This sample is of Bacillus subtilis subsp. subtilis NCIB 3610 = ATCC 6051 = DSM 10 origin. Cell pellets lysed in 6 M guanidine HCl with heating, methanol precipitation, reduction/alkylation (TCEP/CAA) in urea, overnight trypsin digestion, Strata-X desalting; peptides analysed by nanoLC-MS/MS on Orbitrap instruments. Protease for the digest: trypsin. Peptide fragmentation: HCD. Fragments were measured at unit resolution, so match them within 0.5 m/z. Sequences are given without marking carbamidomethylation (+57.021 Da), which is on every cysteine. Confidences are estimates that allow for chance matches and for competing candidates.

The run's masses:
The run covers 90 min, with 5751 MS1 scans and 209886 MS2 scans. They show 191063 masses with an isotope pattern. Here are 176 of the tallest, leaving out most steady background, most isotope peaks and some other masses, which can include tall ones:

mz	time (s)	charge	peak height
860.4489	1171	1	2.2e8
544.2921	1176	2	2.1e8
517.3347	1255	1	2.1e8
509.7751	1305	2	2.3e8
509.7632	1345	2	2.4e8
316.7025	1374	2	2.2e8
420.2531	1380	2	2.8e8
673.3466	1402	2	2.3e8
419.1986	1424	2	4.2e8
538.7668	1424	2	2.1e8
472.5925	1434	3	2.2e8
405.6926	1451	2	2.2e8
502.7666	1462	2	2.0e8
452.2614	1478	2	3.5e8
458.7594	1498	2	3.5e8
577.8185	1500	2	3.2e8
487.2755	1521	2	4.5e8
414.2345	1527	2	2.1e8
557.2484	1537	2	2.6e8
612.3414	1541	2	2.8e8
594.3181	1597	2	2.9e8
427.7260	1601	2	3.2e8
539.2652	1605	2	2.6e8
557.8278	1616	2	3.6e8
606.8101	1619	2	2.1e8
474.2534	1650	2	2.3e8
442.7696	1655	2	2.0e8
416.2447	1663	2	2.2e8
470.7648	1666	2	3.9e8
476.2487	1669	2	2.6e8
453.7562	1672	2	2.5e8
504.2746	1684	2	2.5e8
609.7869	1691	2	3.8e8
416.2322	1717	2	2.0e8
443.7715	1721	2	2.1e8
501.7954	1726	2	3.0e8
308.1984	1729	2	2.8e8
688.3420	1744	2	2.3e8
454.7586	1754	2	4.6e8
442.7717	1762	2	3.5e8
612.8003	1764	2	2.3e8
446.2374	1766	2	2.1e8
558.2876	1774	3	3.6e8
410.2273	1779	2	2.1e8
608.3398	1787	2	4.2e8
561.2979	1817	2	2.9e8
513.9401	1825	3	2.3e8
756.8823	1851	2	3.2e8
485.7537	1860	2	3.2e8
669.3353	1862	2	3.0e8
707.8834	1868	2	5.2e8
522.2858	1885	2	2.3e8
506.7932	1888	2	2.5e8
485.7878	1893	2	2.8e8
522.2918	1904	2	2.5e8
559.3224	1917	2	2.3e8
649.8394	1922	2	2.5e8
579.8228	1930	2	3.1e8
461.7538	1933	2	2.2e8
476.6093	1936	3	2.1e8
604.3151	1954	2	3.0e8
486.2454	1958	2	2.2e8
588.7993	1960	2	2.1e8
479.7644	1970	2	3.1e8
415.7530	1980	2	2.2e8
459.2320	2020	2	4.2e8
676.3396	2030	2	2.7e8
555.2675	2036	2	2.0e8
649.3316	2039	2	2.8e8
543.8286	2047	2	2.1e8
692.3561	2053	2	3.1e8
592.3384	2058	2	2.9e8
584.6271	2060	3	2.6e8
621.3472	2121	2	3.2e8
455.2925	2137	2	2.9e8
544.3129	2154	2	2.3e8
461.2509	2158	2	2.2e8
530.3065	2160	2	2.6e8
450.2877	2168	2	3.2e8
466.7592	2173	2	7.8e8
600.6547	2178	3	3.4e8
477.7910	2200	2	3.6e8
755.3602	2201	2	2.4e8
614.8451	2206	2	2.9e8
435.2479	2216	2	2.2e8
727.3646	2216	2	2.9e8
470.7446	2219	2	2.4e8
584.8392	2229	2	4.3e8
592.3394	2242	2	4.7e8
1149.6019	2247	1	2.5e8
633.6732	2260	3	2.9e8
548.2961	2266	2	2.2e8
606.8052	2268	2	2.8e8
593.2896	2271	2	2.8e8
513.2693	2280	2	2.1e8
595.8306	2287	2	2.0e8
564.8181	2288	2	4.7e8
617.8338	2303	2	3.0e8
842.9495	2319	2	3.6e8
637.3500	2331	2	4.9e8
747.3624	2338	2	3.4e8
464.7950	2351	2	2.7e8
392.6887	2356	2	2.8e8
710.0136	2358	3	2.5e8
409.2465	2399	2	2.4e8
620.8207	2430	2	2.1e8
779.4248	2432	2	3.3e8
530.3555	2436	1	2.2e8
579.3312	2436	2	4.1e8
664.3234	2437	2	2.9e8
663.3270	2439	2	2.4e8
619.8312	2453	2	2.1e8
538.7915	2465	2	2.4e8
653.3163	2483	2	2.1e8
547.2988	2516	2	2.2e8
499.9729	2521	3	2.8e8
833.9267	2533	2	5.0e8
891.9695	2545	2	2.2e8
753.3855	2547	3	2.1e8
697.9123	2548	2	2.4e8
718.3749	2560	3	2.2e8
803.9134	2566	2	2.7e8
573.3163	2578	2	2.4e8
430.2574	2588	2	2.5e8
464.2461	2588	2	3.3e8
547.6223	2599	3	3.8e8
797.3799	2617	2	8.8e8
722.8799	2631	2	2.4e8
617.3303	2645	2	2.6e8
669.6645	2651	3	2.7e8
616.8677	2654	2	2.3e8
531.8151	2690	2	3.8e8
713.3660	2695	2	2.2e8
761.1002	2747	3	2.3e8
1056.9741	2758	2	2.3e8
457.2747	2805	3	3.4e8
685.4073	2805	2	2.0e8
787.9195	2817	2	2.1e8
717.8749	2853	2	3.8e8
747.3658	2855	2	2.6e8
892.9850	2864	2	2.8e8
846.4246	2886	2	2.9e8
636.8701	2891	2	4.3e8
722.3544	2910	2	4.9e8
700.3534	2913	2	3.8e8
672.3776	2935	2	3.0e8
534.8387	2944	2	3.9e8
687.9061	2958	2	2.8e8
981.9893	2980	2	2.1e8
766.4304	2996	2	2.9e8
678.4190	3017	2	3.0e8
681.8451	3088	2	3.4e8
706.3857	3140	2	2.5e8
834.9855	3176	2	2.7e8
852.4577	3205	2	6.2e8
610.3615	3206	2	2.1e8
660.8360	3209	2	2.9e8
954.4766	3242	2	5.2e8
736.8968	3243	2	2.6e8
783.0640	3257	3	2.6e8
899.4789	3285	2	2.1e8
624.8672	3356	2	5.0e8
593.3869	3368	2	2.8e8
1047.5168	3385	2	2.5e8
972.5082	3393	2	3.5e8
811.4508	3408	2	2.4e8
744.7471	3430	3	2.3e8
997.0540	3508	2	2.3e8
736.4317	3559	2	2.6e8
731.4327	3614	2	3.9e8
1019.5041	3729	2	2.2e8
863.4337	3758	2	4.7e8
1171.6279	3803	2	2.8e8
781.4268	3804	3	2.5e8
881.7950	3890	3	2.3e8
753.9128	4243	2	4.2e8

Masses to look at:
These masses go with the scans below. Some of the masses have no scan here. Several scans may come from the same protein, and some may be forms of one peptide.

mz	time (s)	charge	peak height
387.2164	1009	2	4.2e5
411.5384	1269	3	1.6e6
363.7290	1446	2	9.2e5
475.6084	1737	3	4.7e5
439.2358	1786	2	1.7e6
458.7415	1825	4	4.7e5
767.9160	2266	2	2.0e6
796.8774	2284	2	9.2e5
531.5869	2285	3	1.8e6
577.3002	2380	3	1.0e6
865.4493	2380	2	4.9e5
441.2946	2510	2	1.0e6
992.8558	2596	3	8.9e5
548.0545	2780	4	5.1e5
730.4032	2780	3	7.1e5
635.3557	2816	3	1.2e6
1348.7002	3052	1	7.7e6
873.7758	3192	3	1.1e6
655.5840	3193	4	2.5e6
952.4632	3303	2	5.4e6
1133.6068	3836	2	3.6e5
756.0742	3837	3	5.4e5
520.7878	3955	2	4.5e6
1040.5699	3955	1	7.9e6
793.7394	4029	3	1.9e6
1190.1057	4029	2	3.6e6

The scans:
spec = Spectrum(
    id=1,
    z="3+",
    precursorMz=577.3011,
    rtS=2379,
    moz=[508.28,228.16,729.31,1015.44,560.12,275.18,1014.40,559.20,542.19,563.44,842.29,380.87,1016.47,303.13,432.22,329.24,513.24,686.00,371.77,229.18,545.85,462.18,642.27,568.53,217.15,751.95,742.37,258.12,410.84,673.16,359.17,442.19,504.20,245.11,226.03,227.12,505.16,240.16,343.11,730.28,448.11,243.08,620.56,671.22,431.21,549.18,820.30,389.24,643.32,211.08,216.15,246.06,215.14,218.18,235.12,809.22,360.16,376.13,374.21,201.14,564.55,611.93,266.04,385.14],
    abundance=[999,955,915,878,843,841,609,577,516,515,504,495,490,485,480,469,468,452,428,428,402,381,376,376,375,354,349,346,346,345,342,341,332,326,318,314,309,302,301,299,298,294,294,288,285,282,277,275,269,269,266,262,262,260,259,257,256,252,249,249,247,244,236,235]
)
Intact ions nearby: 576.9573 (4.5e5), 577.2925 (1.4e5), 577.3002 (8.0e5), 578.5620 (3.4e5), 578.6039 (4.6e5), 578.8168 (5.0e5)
Fragment annotation: y3 (329.24), y4 (442.19), y5 (513.24), y6 (642.27), y7 (729.31), y8 (842.29), b5 (560.12), b6 (673.16), b5-H2O (542.19), y7 13C (730.28)
Plausible peptides:
1. HAYSTISQLSEAIGPR, secure
Source protein: Aminopeptidase YwaD (ywaD, P25152)

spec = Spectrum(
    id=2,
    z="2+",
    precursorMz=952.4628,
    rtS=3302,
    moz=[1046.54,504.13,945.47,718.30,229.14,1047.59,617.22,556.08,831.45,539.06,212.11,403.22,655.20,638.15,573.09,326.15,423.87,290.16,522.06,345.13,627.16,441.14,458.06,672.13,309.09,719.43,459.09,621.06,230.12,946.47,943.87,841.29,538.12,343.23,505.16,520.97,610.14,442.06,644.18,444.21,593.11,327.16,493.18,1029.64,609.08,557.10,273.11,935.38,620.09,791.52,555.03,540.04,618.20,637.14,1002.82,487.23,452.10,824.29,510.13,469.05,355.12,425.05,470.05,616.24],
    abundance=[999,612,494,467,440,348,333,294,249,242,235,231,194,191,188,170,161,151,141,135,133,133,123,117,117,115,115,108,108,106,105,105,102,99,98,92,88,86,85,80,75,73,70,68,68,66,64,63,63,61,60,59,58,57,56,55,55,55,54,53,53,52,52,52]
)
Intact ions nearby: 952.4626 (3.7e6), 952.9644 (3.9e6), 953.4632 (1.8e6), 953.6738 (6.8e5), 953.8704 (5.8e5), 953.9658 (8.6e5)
Fragment annotation: y2 (290.16), y3 (403.22), y4 (504.13), y5 (617.22), y6 (718.30), y7 (831.45), y8 (945.47), y9 (1046.54), b2 (229.14), b4 (458.06), b5 (573.09), b6 (672.13), y2-NH3 (273.11), y4-NH3 (487.23), b2-NH3 (212.11), b3-NH3 (326.15), b4-NH3 (441.14), b5-H2O (555.03), b5-NH3 (556.08), b6-NH3 (655.20), b7-NH3 (841.29), a6 (644.18), y4 13C (505.16), b5-NH3 13C (557.10), y5 13C (618.20), y6 13C (719.43), y8 13C (946.47), y9 13C (1047.59)
Plausible peptides:
1. NNNDDVWTNLTLTLDR, secure
Source protein: Immunity protein YezG (yezG, C0H3X4)

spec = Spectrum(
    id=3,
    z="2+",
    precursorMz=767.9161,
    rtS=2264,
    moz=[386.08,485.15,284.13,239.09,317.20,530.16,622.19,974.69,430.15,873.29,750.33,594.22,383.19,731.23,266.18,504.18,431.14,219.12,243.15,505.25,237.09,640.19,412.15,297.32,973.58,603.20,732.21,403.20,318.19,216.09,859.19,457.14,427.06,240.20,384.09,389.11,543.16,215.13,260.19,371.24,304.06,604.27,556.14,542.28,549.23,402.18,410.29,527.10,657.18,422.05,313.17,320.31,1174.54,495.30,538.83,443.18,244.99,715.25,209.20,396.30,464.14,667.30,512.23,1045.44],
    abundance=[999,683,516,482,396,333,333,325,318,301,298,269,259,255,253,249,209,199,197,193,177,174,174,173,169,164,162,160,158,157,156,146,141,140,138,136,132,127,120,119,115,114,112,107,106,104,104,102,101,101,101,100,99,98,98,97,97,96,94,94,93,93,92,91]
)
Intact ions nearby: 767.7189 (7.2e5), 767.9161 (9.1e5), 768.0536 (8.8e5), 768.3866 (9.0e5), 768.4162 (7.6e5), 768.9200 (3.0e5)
Fragment annotation: y2 (260.19), y3 (317.20), y4 (430.15), y9 (973.58), b2 (219.12), b7 (750.33), y2-NH3 (243.15)
Plausible peptides:
1. AFTNQTSQNIIGIK, secure
Source protein: Aminopeptidase YwaD (ywaD, P25152)

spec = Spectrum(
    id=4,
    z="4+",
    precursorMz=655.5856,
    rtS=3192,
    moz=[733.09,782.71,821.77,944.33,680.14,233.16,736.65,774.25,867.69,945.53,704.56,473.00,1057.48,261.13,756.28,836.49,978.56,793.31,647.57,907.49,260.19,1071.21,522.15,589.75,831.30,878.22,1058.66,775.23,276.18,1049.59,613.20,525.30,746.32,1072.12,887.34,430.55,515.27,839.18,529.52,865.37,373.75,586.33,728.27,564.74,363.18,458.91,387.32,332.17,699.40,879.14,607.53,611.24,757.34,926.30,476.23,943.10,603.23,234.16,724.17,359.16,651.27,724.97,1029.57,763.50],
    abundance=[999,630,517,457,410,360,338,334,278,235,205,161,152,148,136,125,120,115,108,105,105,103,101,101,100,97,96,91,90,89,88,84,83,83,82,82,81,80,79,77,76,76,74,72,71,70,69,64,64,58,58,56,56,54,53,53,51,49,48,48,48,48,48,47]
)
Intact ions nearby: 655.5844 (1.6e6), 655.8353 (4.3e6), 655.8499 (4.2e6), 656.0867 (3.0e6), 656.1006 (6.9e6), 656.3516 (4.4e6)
Fragment annotation: y2 (276.18), y3 (363.18), y4 (476.23), y5 (613.20), y6 (728.27), y12^2 (680.14), y13^2 (736.65), y14^2 (793.31), y15^2 (821.77), y16^2 (878.22), y20^2 (1071.21), b2 (261.13), b3 (332.17), b6 (607.53), b8 (865.37), b9 (978.56), a2 (233.16)
Plausible peptides:
1. FIAFGAEELGLLGSSHYVDHLSEK, secure
Source protein: Aminopeptidase YwaD (ywaD, P25152)

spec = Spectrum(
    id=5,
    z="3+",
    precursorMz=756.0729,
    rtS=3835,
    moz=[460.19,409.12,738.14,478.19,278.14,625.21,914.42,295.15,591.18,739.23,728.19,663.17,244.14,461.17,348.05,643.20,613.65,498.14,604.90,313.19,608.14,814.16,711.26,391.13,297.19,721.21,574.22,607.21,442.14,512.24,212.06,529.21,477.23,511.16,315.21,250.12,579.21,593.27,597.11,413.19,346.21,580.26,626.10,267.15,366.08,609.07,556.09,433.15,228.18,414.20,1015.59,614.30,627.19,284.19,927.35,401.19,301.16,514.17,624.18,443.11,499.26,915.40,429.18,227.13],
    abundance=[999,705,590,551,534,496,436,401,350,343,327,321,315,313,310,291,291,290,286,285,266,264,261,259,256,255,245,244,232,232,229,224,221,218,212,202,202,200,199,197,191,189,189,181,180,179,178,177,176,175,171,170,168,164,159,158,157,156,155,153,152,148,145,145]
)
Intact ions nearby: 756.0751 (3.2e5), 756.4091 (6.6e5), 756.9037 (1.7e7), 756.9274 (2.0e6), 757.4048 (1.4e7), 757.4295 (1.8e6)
Fragment annotation: y7^2 (409.12), y8 (914.42), y9 (1015.59), y11^2 (613.65), b2 (244.14), b3 (301.16), b9 or y17^2 (927.35), y8 13C (915.40)
Plausible peptides:
1. DQGLMVLGIIPNTPAEDLELK, probable
Source protein: Cell division topological determinant MinJ (minJ, O34375)

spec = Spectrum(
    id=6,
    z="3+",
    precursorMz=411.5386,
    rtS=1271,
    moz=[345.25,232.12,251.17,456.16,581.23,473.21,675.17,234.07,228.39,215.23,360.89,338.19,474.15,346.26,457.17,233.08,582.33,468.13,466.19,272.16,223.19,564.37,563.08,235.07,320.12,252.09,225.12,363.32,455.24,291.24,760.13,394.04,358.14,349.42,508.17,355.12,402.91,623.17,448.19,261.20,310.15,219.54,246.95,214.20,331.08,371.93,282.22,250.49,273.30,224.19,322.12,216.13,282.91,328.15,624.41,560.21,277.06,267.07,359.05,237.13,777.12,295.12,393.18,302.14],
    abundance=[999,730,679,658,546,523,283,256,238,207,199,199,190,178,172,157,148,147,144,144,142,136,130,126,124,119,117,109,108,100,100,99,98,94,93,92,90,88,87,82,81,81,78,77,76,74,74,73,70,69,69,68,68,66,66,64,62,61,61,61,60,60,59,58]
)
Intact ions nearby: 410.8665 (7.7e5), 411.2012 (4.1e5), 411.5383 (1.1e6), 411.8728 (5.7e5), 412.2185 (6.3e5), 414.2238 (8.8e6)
Fragment annotation: none made
Plausible peptides: none found

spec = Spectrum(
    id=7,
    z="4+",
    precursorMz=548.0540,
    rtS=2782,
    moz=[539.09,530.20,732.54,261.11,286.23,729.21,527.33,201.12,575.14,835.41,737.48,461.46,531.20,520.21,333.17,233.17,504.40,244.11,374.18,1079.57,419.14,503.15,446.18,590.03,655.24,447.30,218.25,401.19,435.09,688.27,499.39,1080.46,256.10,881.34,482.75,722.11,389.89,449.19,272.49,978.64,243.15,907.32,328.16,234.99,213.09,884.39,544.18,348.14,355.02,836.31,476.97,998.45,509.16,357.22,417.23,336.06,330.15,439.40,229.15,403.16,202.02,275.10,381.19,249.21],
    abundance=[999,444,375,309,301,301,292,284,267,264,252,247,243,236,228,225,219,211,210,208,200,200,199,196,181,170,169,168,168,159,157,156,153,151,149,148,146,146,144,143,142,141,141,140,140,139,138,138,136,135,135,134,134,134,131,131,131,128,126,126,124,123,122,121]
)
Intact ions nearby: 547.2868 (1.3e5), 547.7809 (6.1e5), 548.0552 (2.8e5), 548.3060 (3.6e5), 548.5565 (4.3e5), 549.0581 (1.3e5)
Fragment annotation: y2 (275.10), y3 (374.18), y6 (737.48), y9 (978.64), y10 (1079.57), y11^2 (590.03), y14^2 (732.54), b2 (286.23), b4 (527.33), b5 (655.24), b5^2 (328.16), y3-NH3 (357.22), b3-H2O (381.19), y10 13C (1080.46)
Plausible peptides:
1. ERLQQAGDLVTAAVYEAVKK, secure
Source protein: Aminopeptidase YwaD (ywaD, P25152)

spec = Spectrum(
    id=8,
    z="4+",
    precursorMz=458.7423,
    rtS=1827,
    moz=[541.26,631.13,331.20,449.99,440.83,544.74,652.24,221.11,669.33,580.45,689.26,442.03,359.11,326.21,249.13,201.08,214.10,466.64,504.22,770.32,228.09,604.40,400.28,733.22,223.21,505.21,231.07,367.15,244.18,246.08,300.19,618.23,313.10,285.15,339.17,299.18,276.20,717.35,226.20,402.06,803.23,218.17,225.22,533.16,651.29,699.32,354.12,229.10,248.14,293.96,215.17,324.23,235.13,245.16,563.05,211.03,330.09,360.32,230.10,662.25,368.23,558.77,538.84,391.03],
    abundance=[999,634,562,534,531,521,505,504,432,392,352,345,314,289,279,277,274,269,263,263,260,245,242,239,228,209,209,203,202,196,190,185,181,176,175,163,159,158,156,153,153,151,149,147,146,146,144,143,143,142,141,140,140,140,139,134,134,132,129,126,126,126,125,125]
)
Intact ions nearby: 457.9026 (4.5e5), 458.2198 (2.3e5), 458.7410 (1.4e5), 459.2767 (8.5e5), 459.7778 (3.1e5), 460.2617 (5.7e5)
Fragment annotation: y2 (248.14), y6 (662.25), y11^2 (631.13), y12^2 (699.32), y14^3 (544.74), b2 (201.08), b6 (669.33), b6-H2O (651.29)
Plausible peptides:
1. SIFSHPNLHHVDSLTK, secure
Source protein: Endospore coat-associated protein YheD (yheD, O07545)

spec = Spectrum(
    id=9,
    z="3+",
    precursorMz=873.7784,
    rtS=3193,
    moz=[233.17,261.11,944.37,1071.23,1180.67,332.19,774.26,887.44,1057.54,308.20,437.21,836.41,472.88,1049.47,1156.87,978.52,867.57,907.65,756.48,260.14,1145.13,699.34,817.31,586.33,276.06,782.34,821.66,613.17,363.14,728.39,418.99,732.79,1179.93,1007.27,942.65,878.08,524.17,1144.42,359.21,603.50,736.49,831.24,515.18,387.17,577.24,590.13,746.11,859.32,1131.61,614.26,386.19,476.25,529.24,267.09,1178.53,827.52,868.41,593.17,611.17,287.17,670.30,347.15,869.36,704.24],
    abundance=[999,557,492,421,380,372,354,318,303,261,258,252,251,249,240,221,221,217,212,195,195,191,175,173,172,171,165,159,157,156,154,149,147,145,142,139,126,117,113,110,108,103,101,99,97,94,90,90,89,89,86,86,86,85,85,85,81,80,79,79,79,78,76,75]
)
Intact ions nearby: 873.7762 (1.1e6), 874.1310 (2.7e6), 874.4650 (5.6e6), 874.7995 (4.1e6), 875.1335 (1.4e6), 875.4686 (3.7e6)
Same neutral mass as scan 4, at another charge and at about the same time. The peaks in common include scan 4's y2, y3, y4, y5, y6, y15^2, y16^2 and y20^2.
Fragment annotation: y2 (276.06), y3 (363.14), y4 (476.25), y5 (613.17), y6 (728.39), y7 (827.52), y14^3 (529.24), y15^2 (821.66), y16^2 (878.08), y17^2 (942.65), y18^2 (1007.27), y20^2 (1071.23), y21^2 (1144.42), y22^2 (1179.93), b2 (261.11), b3 (332.19), b9 (978.52), a2 (233.17), y13^2 or b7 (736.49)
Plausible peptides:
1. FIAFGAEELGLLGSSHYVDHLSEK, secure
Source protein: Aminopeptidase YwaD (ywaD, P25152)

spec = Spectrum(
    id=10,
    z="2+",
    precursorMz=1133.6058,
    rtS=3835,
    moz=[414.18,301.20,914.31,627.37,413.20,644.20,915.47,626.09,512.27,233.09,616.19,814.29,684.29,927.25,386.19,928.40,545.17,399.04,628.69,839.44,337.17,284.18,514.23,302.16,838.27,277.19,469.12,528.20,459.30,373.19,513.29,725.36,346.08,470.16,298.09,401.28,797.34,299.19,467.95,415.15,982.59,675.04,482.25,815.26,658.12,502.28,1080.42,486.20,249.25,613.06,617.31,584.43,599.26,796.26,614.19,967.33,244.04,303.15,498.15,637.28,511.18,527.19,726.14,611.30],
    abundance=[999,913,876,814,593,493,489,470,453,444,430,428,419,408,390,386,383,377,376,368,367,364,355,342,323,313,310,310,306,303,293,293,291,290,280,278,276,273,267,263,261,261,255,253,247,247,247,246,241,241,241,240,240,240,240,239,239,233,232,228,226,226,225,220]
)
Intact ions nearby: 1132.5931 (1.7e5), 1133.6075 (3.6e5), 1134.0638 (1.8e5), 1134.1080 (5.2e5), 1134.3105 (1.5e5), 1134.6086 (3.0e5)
Same neutral mass as scan 5, at another charge and at about the same time. Shared peaks include scan 5's b2, b3 and y8.
Fragment annotation: y4 (502.28), y8 (914.31), b2 (244.04), b3 (301.20), b4 (414.18), b5 (545.17), b6 (644.20), b8 (814.29), y5-H2O (599.26), b5-H2O (527.19), b5-NH3 (528.20), b8-H2O (796.26), b8-NH3 (797.34), b9 or y17^2 (927.25), b4 13C (415.15), b8 13C (815.26), y8 13C (915.47)
Plausible peptides:
1. DQGLMVLGIIPNTPAEDLELK, secure
Source protein: Cell division topological determinant MinJ (minJ, O34375)

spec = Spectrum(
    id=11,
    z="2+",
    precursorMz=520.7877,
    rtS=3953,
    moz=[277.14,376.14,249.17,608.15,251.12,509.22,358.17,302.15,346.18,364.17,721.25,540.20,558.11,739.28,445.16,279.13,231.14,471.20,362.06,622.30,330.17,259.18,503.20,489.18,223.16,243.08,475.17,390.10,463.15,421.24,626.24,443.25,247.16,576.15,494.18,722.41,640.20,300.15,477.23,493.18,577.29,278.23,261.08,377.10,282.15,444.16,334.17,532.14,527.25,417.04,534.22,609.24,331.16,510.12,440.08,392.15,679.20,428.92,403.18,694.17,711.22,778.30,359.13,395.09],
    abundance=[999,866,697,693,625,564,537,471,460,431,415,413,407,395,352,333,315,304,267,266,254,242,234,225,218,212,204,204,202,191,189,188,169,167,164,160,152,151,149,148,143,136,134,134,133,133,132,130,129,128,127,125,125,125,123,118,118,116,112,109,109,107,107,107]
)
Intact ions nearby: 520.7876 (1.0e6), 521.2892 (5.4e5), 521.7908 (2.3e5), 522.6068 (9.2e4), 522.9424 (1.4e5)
Fragment annotation: y3 (302.15), b2 (277.14), b3 (376.14), b4 (489.18), b6 (739.28), y5-H2O (534.22), b3-H2O (358.17), b4-H2O (471.20), a2 (249.17), b3-H2O 13C (359.13), b3 13C (377.10)
Plausible peptides:
1. EFVISYLGL, secure
Source protein: Immunity protein YezG (yezG, C0H3X4)

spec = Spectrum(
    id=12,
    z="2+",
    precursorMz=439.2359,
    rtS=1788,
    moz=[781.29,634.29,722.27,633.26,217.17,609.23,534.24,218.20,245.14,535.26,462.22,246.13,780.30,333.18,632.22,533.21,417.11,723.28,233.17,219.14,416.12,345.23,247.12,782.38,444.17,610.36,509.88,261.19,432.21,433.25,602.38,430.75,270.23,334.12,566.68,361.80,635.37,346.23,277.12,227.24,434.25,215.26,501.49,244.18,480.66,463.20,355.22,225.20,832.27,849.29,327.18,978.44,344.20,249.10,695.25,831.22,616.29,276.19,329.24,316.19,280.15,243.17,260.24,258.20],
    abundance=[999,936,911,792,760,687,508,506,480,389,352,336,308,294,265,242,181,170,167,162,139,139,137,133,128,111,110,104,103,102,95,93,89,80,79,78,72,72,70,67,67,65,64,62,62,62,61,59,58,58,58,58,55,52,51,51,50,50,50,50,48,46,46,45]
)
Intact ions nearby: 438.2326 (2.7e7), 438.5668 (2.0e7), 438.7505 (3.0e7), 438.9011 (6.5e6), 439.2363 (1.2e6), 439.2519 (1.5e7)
Fragment annotation: y3 (333.18), y5 (533.21), y6 (634.29), b2 (244.18), b3 (345.23), b4 (444.17), y3-NH3 (316.19), y4-NH3 (417.11), b3-H2O (327.18), y4-H2O or a4 (416.12), y6 13C (635.37)
Plausible peptides:
1. NETVTVSK, uncertain
Source protein: Protein RepA (repA, P13962), if the peptide is right

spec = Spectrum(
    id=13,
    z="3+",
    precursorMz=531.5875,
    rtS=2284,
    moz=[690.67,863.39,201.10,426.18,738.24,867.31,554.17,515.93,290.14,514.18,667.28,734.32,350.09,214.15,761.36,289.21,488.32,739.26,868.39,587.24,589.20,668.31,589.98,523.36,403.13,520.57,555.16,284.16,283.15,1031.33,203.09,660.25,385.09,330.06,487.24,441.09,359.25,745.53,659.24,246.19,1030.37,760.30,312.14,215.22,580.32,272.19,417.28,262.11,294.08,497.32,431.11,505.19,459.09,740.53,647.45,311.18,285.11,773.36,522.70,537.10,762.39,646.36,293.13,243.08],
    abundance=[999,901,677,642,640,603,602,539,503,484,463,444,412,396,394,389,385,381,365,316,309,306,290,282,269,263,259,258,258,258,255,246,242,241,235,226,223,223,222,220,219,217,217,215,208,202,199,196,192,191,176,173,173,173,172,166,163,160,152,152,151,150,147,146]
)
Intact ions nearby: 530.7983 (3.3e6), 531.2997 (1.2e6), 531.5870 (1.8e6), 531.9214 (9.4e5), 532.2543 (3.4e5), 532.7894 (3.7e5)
Fragment annotation: y2 (289.21), y3 (426.18), y4 (554.17), y5 (667.28), y6 (738.24), y7 (867.31), y7^3 (290.14), y8 (1030.37), y8^2 (515.93), y9^2 (589.20), y11^2 (690.67), b2 (214.15), b9^2 (520.57), y4-NH3 (537.10), b3-H2O (283.15), y4 13C (555.16), y6 13C (739.26), y7 13C (868.39)
Plausible peptides:
1. NVSDFYEALQHNR, secure
Source protein: Cell division topological determinant MinJ (minJ, O34375)

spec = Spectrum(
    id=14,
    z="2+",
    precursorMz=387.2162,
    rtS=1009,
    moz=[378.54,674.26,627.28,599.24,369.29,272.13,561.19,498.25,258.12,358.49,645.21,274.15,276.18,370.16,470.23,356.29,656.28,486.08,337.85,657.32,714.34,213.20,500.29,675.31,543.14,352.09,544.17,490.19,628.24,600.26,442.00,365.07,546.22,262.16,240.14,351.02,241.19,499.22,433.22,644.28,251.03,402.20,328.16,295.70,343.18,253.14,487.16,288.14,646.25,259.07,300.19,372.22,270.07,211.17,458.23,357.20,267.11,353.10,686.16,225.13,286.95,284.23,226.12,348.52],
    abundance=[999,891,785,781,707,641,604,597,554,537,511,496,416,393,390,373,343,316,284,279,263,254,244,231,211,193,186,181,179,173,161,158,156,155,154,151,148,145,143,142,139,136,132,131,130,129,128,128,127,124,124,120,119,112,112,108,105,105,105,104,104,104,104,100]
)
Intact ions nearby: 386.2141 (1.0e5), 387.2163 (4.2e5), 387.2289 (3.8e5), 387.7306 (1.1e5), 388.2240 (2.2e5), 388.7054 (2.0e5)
Fragment annotation: none made
Plausible peptides: not identified

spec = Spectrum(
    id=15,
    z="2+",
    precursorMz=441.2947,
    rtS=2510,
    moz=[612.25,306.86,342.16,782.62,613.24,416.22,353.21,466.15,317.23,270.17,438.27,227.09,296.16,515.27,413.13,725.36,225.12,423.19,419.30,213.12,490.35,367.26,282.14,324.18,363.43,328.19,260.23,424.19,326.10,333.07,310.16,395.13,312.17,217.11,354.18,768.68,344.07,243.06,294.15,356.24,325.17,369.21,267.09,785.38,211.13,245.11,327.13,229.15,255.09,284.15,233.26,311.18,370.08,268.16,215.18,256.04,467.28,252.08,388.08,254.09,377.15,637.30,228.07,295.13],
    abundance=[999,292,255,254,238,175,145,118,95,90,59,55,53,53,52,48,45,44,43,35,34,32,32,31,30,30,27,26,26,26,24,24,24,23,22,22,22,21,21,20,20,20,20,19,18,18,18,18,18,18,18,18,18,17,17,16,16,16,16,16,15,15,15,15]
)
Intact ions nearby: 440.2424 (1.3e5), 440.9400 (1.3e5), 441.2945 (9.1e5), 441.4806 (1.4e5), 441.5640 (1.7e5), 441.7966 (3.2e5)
Fragment annotation: y2 (260.23), y3 (317.23), y4 (416.22), y5 (515.27), y6 (612.25), y6^2 (306.86), y7 (725.36), y8 (782.62), b3 (270.17), b4 (367.26), b5 (466.15), y2-NH3 (243.06), a5 (438.27), b5 13C (467.28), y6 13C (613.24)
Plausible peptides:
1. VGIPVVGIK, secure
Source protein: Aminopeptidase YwaD (ywaD, P25152)

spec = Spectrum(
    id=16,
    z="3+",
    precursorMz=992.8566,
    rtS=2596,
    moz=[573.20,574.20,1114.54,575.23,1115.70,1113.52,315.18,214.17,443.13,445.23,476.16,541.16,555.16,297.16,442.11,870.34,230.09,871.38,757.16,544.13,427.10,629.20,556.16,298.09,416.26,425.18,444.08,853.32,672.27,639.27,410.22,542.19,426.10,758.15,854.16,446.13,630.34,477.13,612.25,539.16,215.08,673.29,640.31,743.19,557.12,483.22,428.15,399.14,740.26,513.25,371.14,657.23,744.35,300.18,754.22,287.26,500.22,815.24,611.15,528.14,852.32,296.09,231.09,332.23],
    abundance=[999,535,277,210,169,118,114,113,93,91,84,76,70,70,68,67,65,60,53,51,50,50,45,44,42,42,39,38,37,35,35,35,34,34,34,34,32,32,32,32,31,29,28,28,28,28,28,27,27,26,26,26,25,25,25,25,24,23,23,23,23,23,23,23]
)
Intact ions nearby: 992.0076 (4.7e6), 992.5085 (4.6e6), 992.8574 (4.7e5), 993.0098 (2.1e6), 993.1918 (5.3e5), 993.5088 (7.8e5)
Fragment annotation: none made
Plausible peptides: no reliable match

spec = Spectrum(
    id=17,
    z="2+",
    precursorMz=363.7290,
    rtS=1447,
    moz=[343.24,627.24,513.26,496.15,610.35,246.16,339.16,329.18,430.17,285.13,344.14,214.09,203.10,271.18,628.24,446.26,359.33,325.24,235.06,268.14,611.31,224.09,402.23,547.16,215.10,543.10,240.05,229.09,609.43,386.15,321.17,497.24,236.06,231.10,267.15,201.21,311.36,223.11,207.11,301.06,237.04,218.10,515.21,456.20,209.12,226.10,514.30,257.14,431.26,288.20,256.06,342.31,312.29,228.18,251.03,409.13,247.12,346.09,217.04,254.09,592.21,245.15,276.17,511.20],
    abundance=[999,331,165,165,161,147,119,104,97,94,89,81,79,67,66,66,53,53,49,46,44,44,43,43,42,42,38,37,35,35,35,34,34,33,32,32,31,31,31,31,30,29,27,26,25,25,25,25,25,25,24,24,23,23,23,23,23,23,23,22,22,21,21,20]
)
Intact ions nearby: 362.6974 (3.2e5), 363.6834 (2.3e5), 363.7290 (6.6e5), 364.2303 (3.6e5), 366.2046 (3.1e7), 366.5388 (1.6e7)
Fragment annotation: y2 (246.16), y3 (343.24), y5 (513.26), y6 (627.24), b2 (214.09), b3 (271.18), y2-H2O (228.18), y3-H2O (325.24), y6-NH3 (610.35), b3-NH3 (254.09), y5 13C (514.30), y6-NH3 13C (611.31), y6 13C (628.24)
Plausible peptides:
1. VNGIPVK, secure
Source protein: Cell division topological determinant MinJ (minJ, O34375)

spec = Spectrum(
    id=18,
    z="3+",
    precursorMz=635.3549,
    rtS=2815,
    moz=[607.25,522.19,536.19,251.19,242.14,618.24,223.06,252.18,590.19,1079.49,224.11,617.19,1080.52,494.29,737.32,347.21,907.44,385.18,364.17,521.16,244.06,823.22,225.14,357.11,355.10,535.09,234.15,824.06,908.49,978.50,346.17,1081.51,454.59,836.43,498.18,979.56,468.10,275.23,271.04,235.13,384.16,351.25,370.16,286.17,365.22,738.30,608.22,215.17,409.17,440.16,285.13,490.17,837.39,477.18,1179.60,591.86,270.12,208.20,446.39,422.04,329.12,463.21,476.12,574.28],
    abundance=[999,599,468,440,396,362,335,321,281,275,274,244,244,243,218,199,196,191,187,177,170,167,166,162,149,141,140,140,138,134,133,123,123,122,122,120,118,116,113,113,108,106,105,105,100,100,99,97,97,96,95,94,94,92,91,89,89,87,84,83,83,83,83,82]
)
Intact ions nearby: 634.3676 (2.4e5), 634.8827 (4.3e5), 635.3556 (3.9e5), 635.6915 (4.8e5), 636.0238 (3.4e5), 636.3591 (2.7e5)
Against scan 7, this peptide measures about 285.14 Da lighter. The peaks in common include that scan's y2, y6, y9, y10 and y11^2. Shifted by that mass: scan 7's b4 to 242.14 (b2 here), b5 to 370.16 (b3 here).
Fragment annotation: y2 (275.23), y4^2 (223.06), y5 (574.28), y6 (737.32), y7 (836.43), y8 (907.44), y9 (978.50), y10 (1079.49), y11^2 (590.19), b2 (242.14), b3 (370.16), b5 (498.18), b11^2 (535.09), y9^2 or b10-H2O^2 (490.17), y6 13C (738.30), y8 13C (908.49)
Plausible peptides:
1. LQQAGDLVTAAVYEAVKK, secure
Source protein: Aminopeptidase YwaD (ywaD, P25152)

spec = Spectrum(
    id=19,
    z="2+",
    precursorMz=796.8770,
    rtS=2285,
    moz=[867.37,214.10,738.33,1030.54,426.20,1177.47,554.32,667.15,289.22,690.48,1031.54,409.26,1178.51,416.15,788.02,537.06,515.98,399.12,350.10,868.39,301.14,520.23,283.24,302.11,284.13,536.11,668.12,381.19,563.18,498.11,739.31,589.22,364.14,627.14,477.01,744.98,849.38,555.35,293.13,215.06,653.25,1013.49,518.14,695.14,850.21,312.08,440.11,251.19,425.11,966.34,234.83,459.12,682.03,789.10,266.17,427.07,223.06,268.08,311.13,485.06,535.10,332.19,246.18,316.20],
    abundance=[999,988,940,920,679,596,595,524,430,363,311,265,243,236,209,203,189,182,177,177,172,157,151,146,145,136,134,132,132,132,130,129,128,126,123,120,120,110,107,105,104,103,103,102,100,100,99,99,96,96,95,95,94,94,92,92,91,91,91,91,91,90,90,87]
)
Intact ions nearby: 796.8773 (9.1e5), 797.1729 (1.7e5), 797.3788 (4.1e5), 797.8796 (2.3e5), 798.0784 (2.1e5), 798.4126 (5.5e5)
The same neutral mass as scan 13, in a different charge state and at about the same time. The peaks in common include scan 13's y4, y5, y6, y7, y8, y8^2, y9^2 and y11^2.
Fragment annotation: y2 (289.22), y3 (426.20), y4 (554.32), y5 (667.15), y6 (738.33), y7 (867.37), y8 (1030.54), y8^2 (515.98), y9 (1177.47), y9^2 (589.22), y11^2 (690.48), b2 (214.10), b3 (301.14), b4 (416.15), b5 (563.18), y7-H2O (849.38), y8-NH3 (1013.49), b4-NH3 (399.12), prec-H2O^2 (788.02), y3 13C (427.07), y4 13C (555.35), y5 13C (668.12), y6 13C (739.31), y7 13C (868.39), y8 13C (1031.54), y9 13C (1178.51)
Plausible peptides:
1. NVSDFYEALQHNR, secure
Source protein: Cell division topological determinant MinJ (minJ, O34375)

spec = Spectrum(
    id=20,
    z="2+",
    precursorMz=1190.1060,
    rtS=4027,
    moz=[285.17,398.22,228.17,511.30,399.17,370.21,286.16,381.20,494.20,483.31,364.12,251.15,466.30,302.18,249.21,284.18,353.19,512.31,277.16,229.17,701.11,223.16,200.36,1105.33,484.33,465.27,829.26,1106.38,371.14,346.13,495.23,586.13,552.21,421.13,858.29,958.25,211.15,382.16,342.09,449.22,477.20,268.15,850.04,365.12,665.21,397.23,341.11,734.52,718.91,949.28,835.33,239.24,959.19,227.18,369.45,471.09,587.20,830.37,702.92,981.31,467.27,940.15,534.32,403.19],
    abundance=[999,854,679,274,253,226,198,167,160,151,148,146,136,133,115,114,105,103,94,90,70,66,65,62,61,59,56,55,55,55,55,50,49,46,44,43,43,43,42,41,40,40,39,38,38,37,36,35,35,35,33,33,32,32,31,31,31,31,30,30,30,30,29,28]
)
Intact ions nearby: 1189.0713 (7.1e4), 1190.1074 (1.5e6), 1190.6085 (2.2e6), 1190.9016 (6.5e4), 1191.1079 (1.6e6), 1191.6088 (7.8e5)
Fragment annotation: y3 (302.18), y4 (465.27), y5 (552.21), b2 (228.17), b3 (285.17), b4 (398.22), b5 (511.30), y3-H2O (284.18), y5-H2O (534.32), b2-NH3 (211.15), b3-NH3 (268.15), b4-NH3 (381.20), b5-NH3 (494.20), b8-NH3 (835.33), a4 (370.21), a5 (483.31), b4-NH3 13C (382.16), b4 13C (399.17), b5-NH3 13C (495.23), b5 13C (512.31)
Plausible peptides:
1. NLGILPEDEDDKEFVISYLGL, secure
Source protein: Immunity protein YezG (yezG, C0H3X4)

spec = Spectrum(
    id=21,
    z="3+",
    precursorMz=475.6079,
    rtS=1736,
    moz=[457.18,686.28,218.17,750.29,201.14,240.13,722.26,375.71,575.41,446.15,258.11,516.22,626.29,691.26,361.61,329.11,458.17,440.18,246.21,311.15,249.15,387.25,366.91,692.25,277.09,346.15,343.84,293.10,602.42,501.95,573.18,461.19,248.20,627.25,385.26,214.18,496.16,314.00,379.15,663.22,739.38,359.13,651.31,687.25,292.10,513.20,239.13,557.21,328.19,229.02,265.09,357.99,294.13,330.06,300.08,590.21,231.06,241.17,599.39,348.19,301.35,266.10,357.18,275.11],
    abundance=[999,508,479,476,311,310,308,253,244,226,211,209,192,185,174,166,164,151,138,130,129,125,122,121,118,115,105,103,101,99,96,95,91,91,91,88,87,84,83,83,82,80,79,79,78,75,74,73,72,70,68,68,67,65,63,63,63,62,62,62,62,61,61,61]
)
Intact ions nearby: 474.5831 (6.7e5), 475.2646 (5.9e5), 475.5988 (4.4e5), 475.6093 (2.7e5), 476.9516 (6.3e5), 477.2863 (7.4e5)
Fragment annotation: y2 (248.20), y3 (385.26), y4 (513.20), y5 (626.29), y6 (739.38), b5 (573.18), b6 (686.28), b6^2 (343.84), b8^2 (457.18), a2 (214.18), y8^3 or y5^2 (314.00), y5 13C (627.25), b6 13C (687.25)
Plausible peptides:
1. KIEDSLLLQHTK, probable
Source protein: Endospore coat-associated protein YheD (yheD, O07545)

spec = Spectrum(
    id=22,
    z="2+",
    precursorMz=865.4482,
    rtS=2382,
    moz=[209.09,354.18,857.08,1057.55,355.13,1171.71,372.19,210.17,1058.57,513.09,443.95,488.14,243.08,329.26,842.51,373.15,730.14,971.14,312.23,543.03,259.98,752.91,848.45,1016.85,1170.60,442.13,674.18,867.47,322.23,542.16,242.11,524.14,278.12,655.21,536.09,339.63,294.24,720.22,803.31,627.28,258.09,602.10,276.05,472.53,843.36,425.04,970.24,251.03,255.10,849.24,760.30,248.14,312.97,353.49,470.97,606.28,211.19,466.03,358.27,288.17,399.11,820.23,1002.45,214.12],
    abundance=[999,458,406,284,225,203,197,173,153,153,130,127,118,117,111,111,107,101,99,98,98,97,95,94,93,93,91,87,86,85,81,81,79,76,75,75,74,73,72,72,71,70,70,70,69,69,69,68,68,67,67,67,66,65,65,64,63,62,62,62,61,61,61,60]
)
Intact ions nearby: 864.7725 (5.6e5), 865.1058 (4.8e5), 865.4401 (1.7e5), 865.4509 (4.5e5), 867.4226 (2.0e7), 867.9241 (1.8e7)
Fragment annotation: y3 (329.26), y8 (842.51), y10 (1057.55), y11 (1170.60), b2 (209.09), b3 (372.19), b7 (760.30), y2-NH3 (255.10), y3-NH3 (312.23), b3-H2O (354.18), b5-H2O (542.16), b6-H2O (655.21), y4 or b4-NH3 (442.13), y8 13C (843.36), y10 13C (1058.57)
Plausible peptides:
1. HAYSTISQLSEAIGPR, secure
Source protein: Aminopeptidase YwaD (ywaD, P25152)

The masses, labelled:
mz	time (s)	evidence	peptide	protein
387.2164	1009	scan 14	unassigned	-
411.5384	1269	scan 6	unassigned	-
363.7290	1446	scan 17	VNGIPVK	minJ
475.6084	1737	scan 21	KIEDSLLLQHTK	yheD
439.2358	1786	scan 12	NETVTVSK (uncertain)	repA, if the peptide is right
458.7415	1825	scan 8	SIFSHPNLHHVDSLTK	yheD
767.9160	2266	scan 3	AFTNQTSQNIIGIK	ywaD
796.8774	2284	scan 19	NVSDFYEALQHNR	minJ
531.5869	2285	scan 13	NVSDFYEALQHNR	minJ
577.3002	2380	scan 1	HAYSTISQLSEAIGPR	ywaD
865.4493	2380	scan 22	HAYSTISQLSEAIGPR	ywaD
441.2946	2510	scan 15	VGIPVVGIK	ywaD
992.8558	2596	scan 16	unassigned	-
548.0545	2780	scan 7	ERLQQAGDLVTAAVYEAVKK	ywaD
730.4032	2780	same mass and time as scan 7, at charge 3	ERLQQAGDLVTAAVYEAVKK	ywaD
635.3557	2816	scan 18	LQQAGDLVTAAVYEAVKK	ywaD
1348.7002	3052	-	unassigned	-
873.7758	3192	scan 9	FIAFGAEELGLLGSSHYVDHLSEK	ywaD
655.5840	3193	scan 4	FIAFGAEELGLLGSSHYVDHLSEK	ywaD
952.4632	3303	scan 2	NNNDDVWTNLTLTLDR	yezG
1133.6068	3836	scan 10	DQGLMVLGIIPNTPAEDLELK	minJ
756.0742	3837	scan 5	DQGLMVLGIIPNTPAEDLELK	minJ
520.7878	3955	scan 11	EFVISYLGL	yezG
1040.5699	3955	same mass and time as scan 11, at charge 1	EFVISYLGL	yezG
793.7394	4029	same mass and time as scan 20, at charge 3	NLGILPEDEDDKEFVISYLGL	yezG
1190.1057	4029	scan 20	NLGILPEDEDDKEFVISYLGL	yezG

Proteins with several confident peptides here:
- Scans 1, 3, 4, 7, 9, 15, 18 and 22: 6 peptides of Aminopeptidase YwaD (ywaD, P25152). These scans cover residues 47-62, 194-202, 221-234, 288-311 and 413-432 of its 455 residues.
- Scans 2, 11 and 20: 3 peptides of Immunity protein YezG (yezG, C0H3X4). These scans cover residues 85-100 and 131-151 of its 151 residues.
- Scans 5, 10, 13, 17 and 19: 3 peptides of Cell division topological determinant MinJ (minJ, O34375). These scans cover residues 303-323 and 331-350 of its 397 residues.
- Scans 8 and 21: 2 peptides of Endospore coat-associated protein YheD (yheD, O07545). These scans cover residues 166-177 and 414-429 of its 453 residues.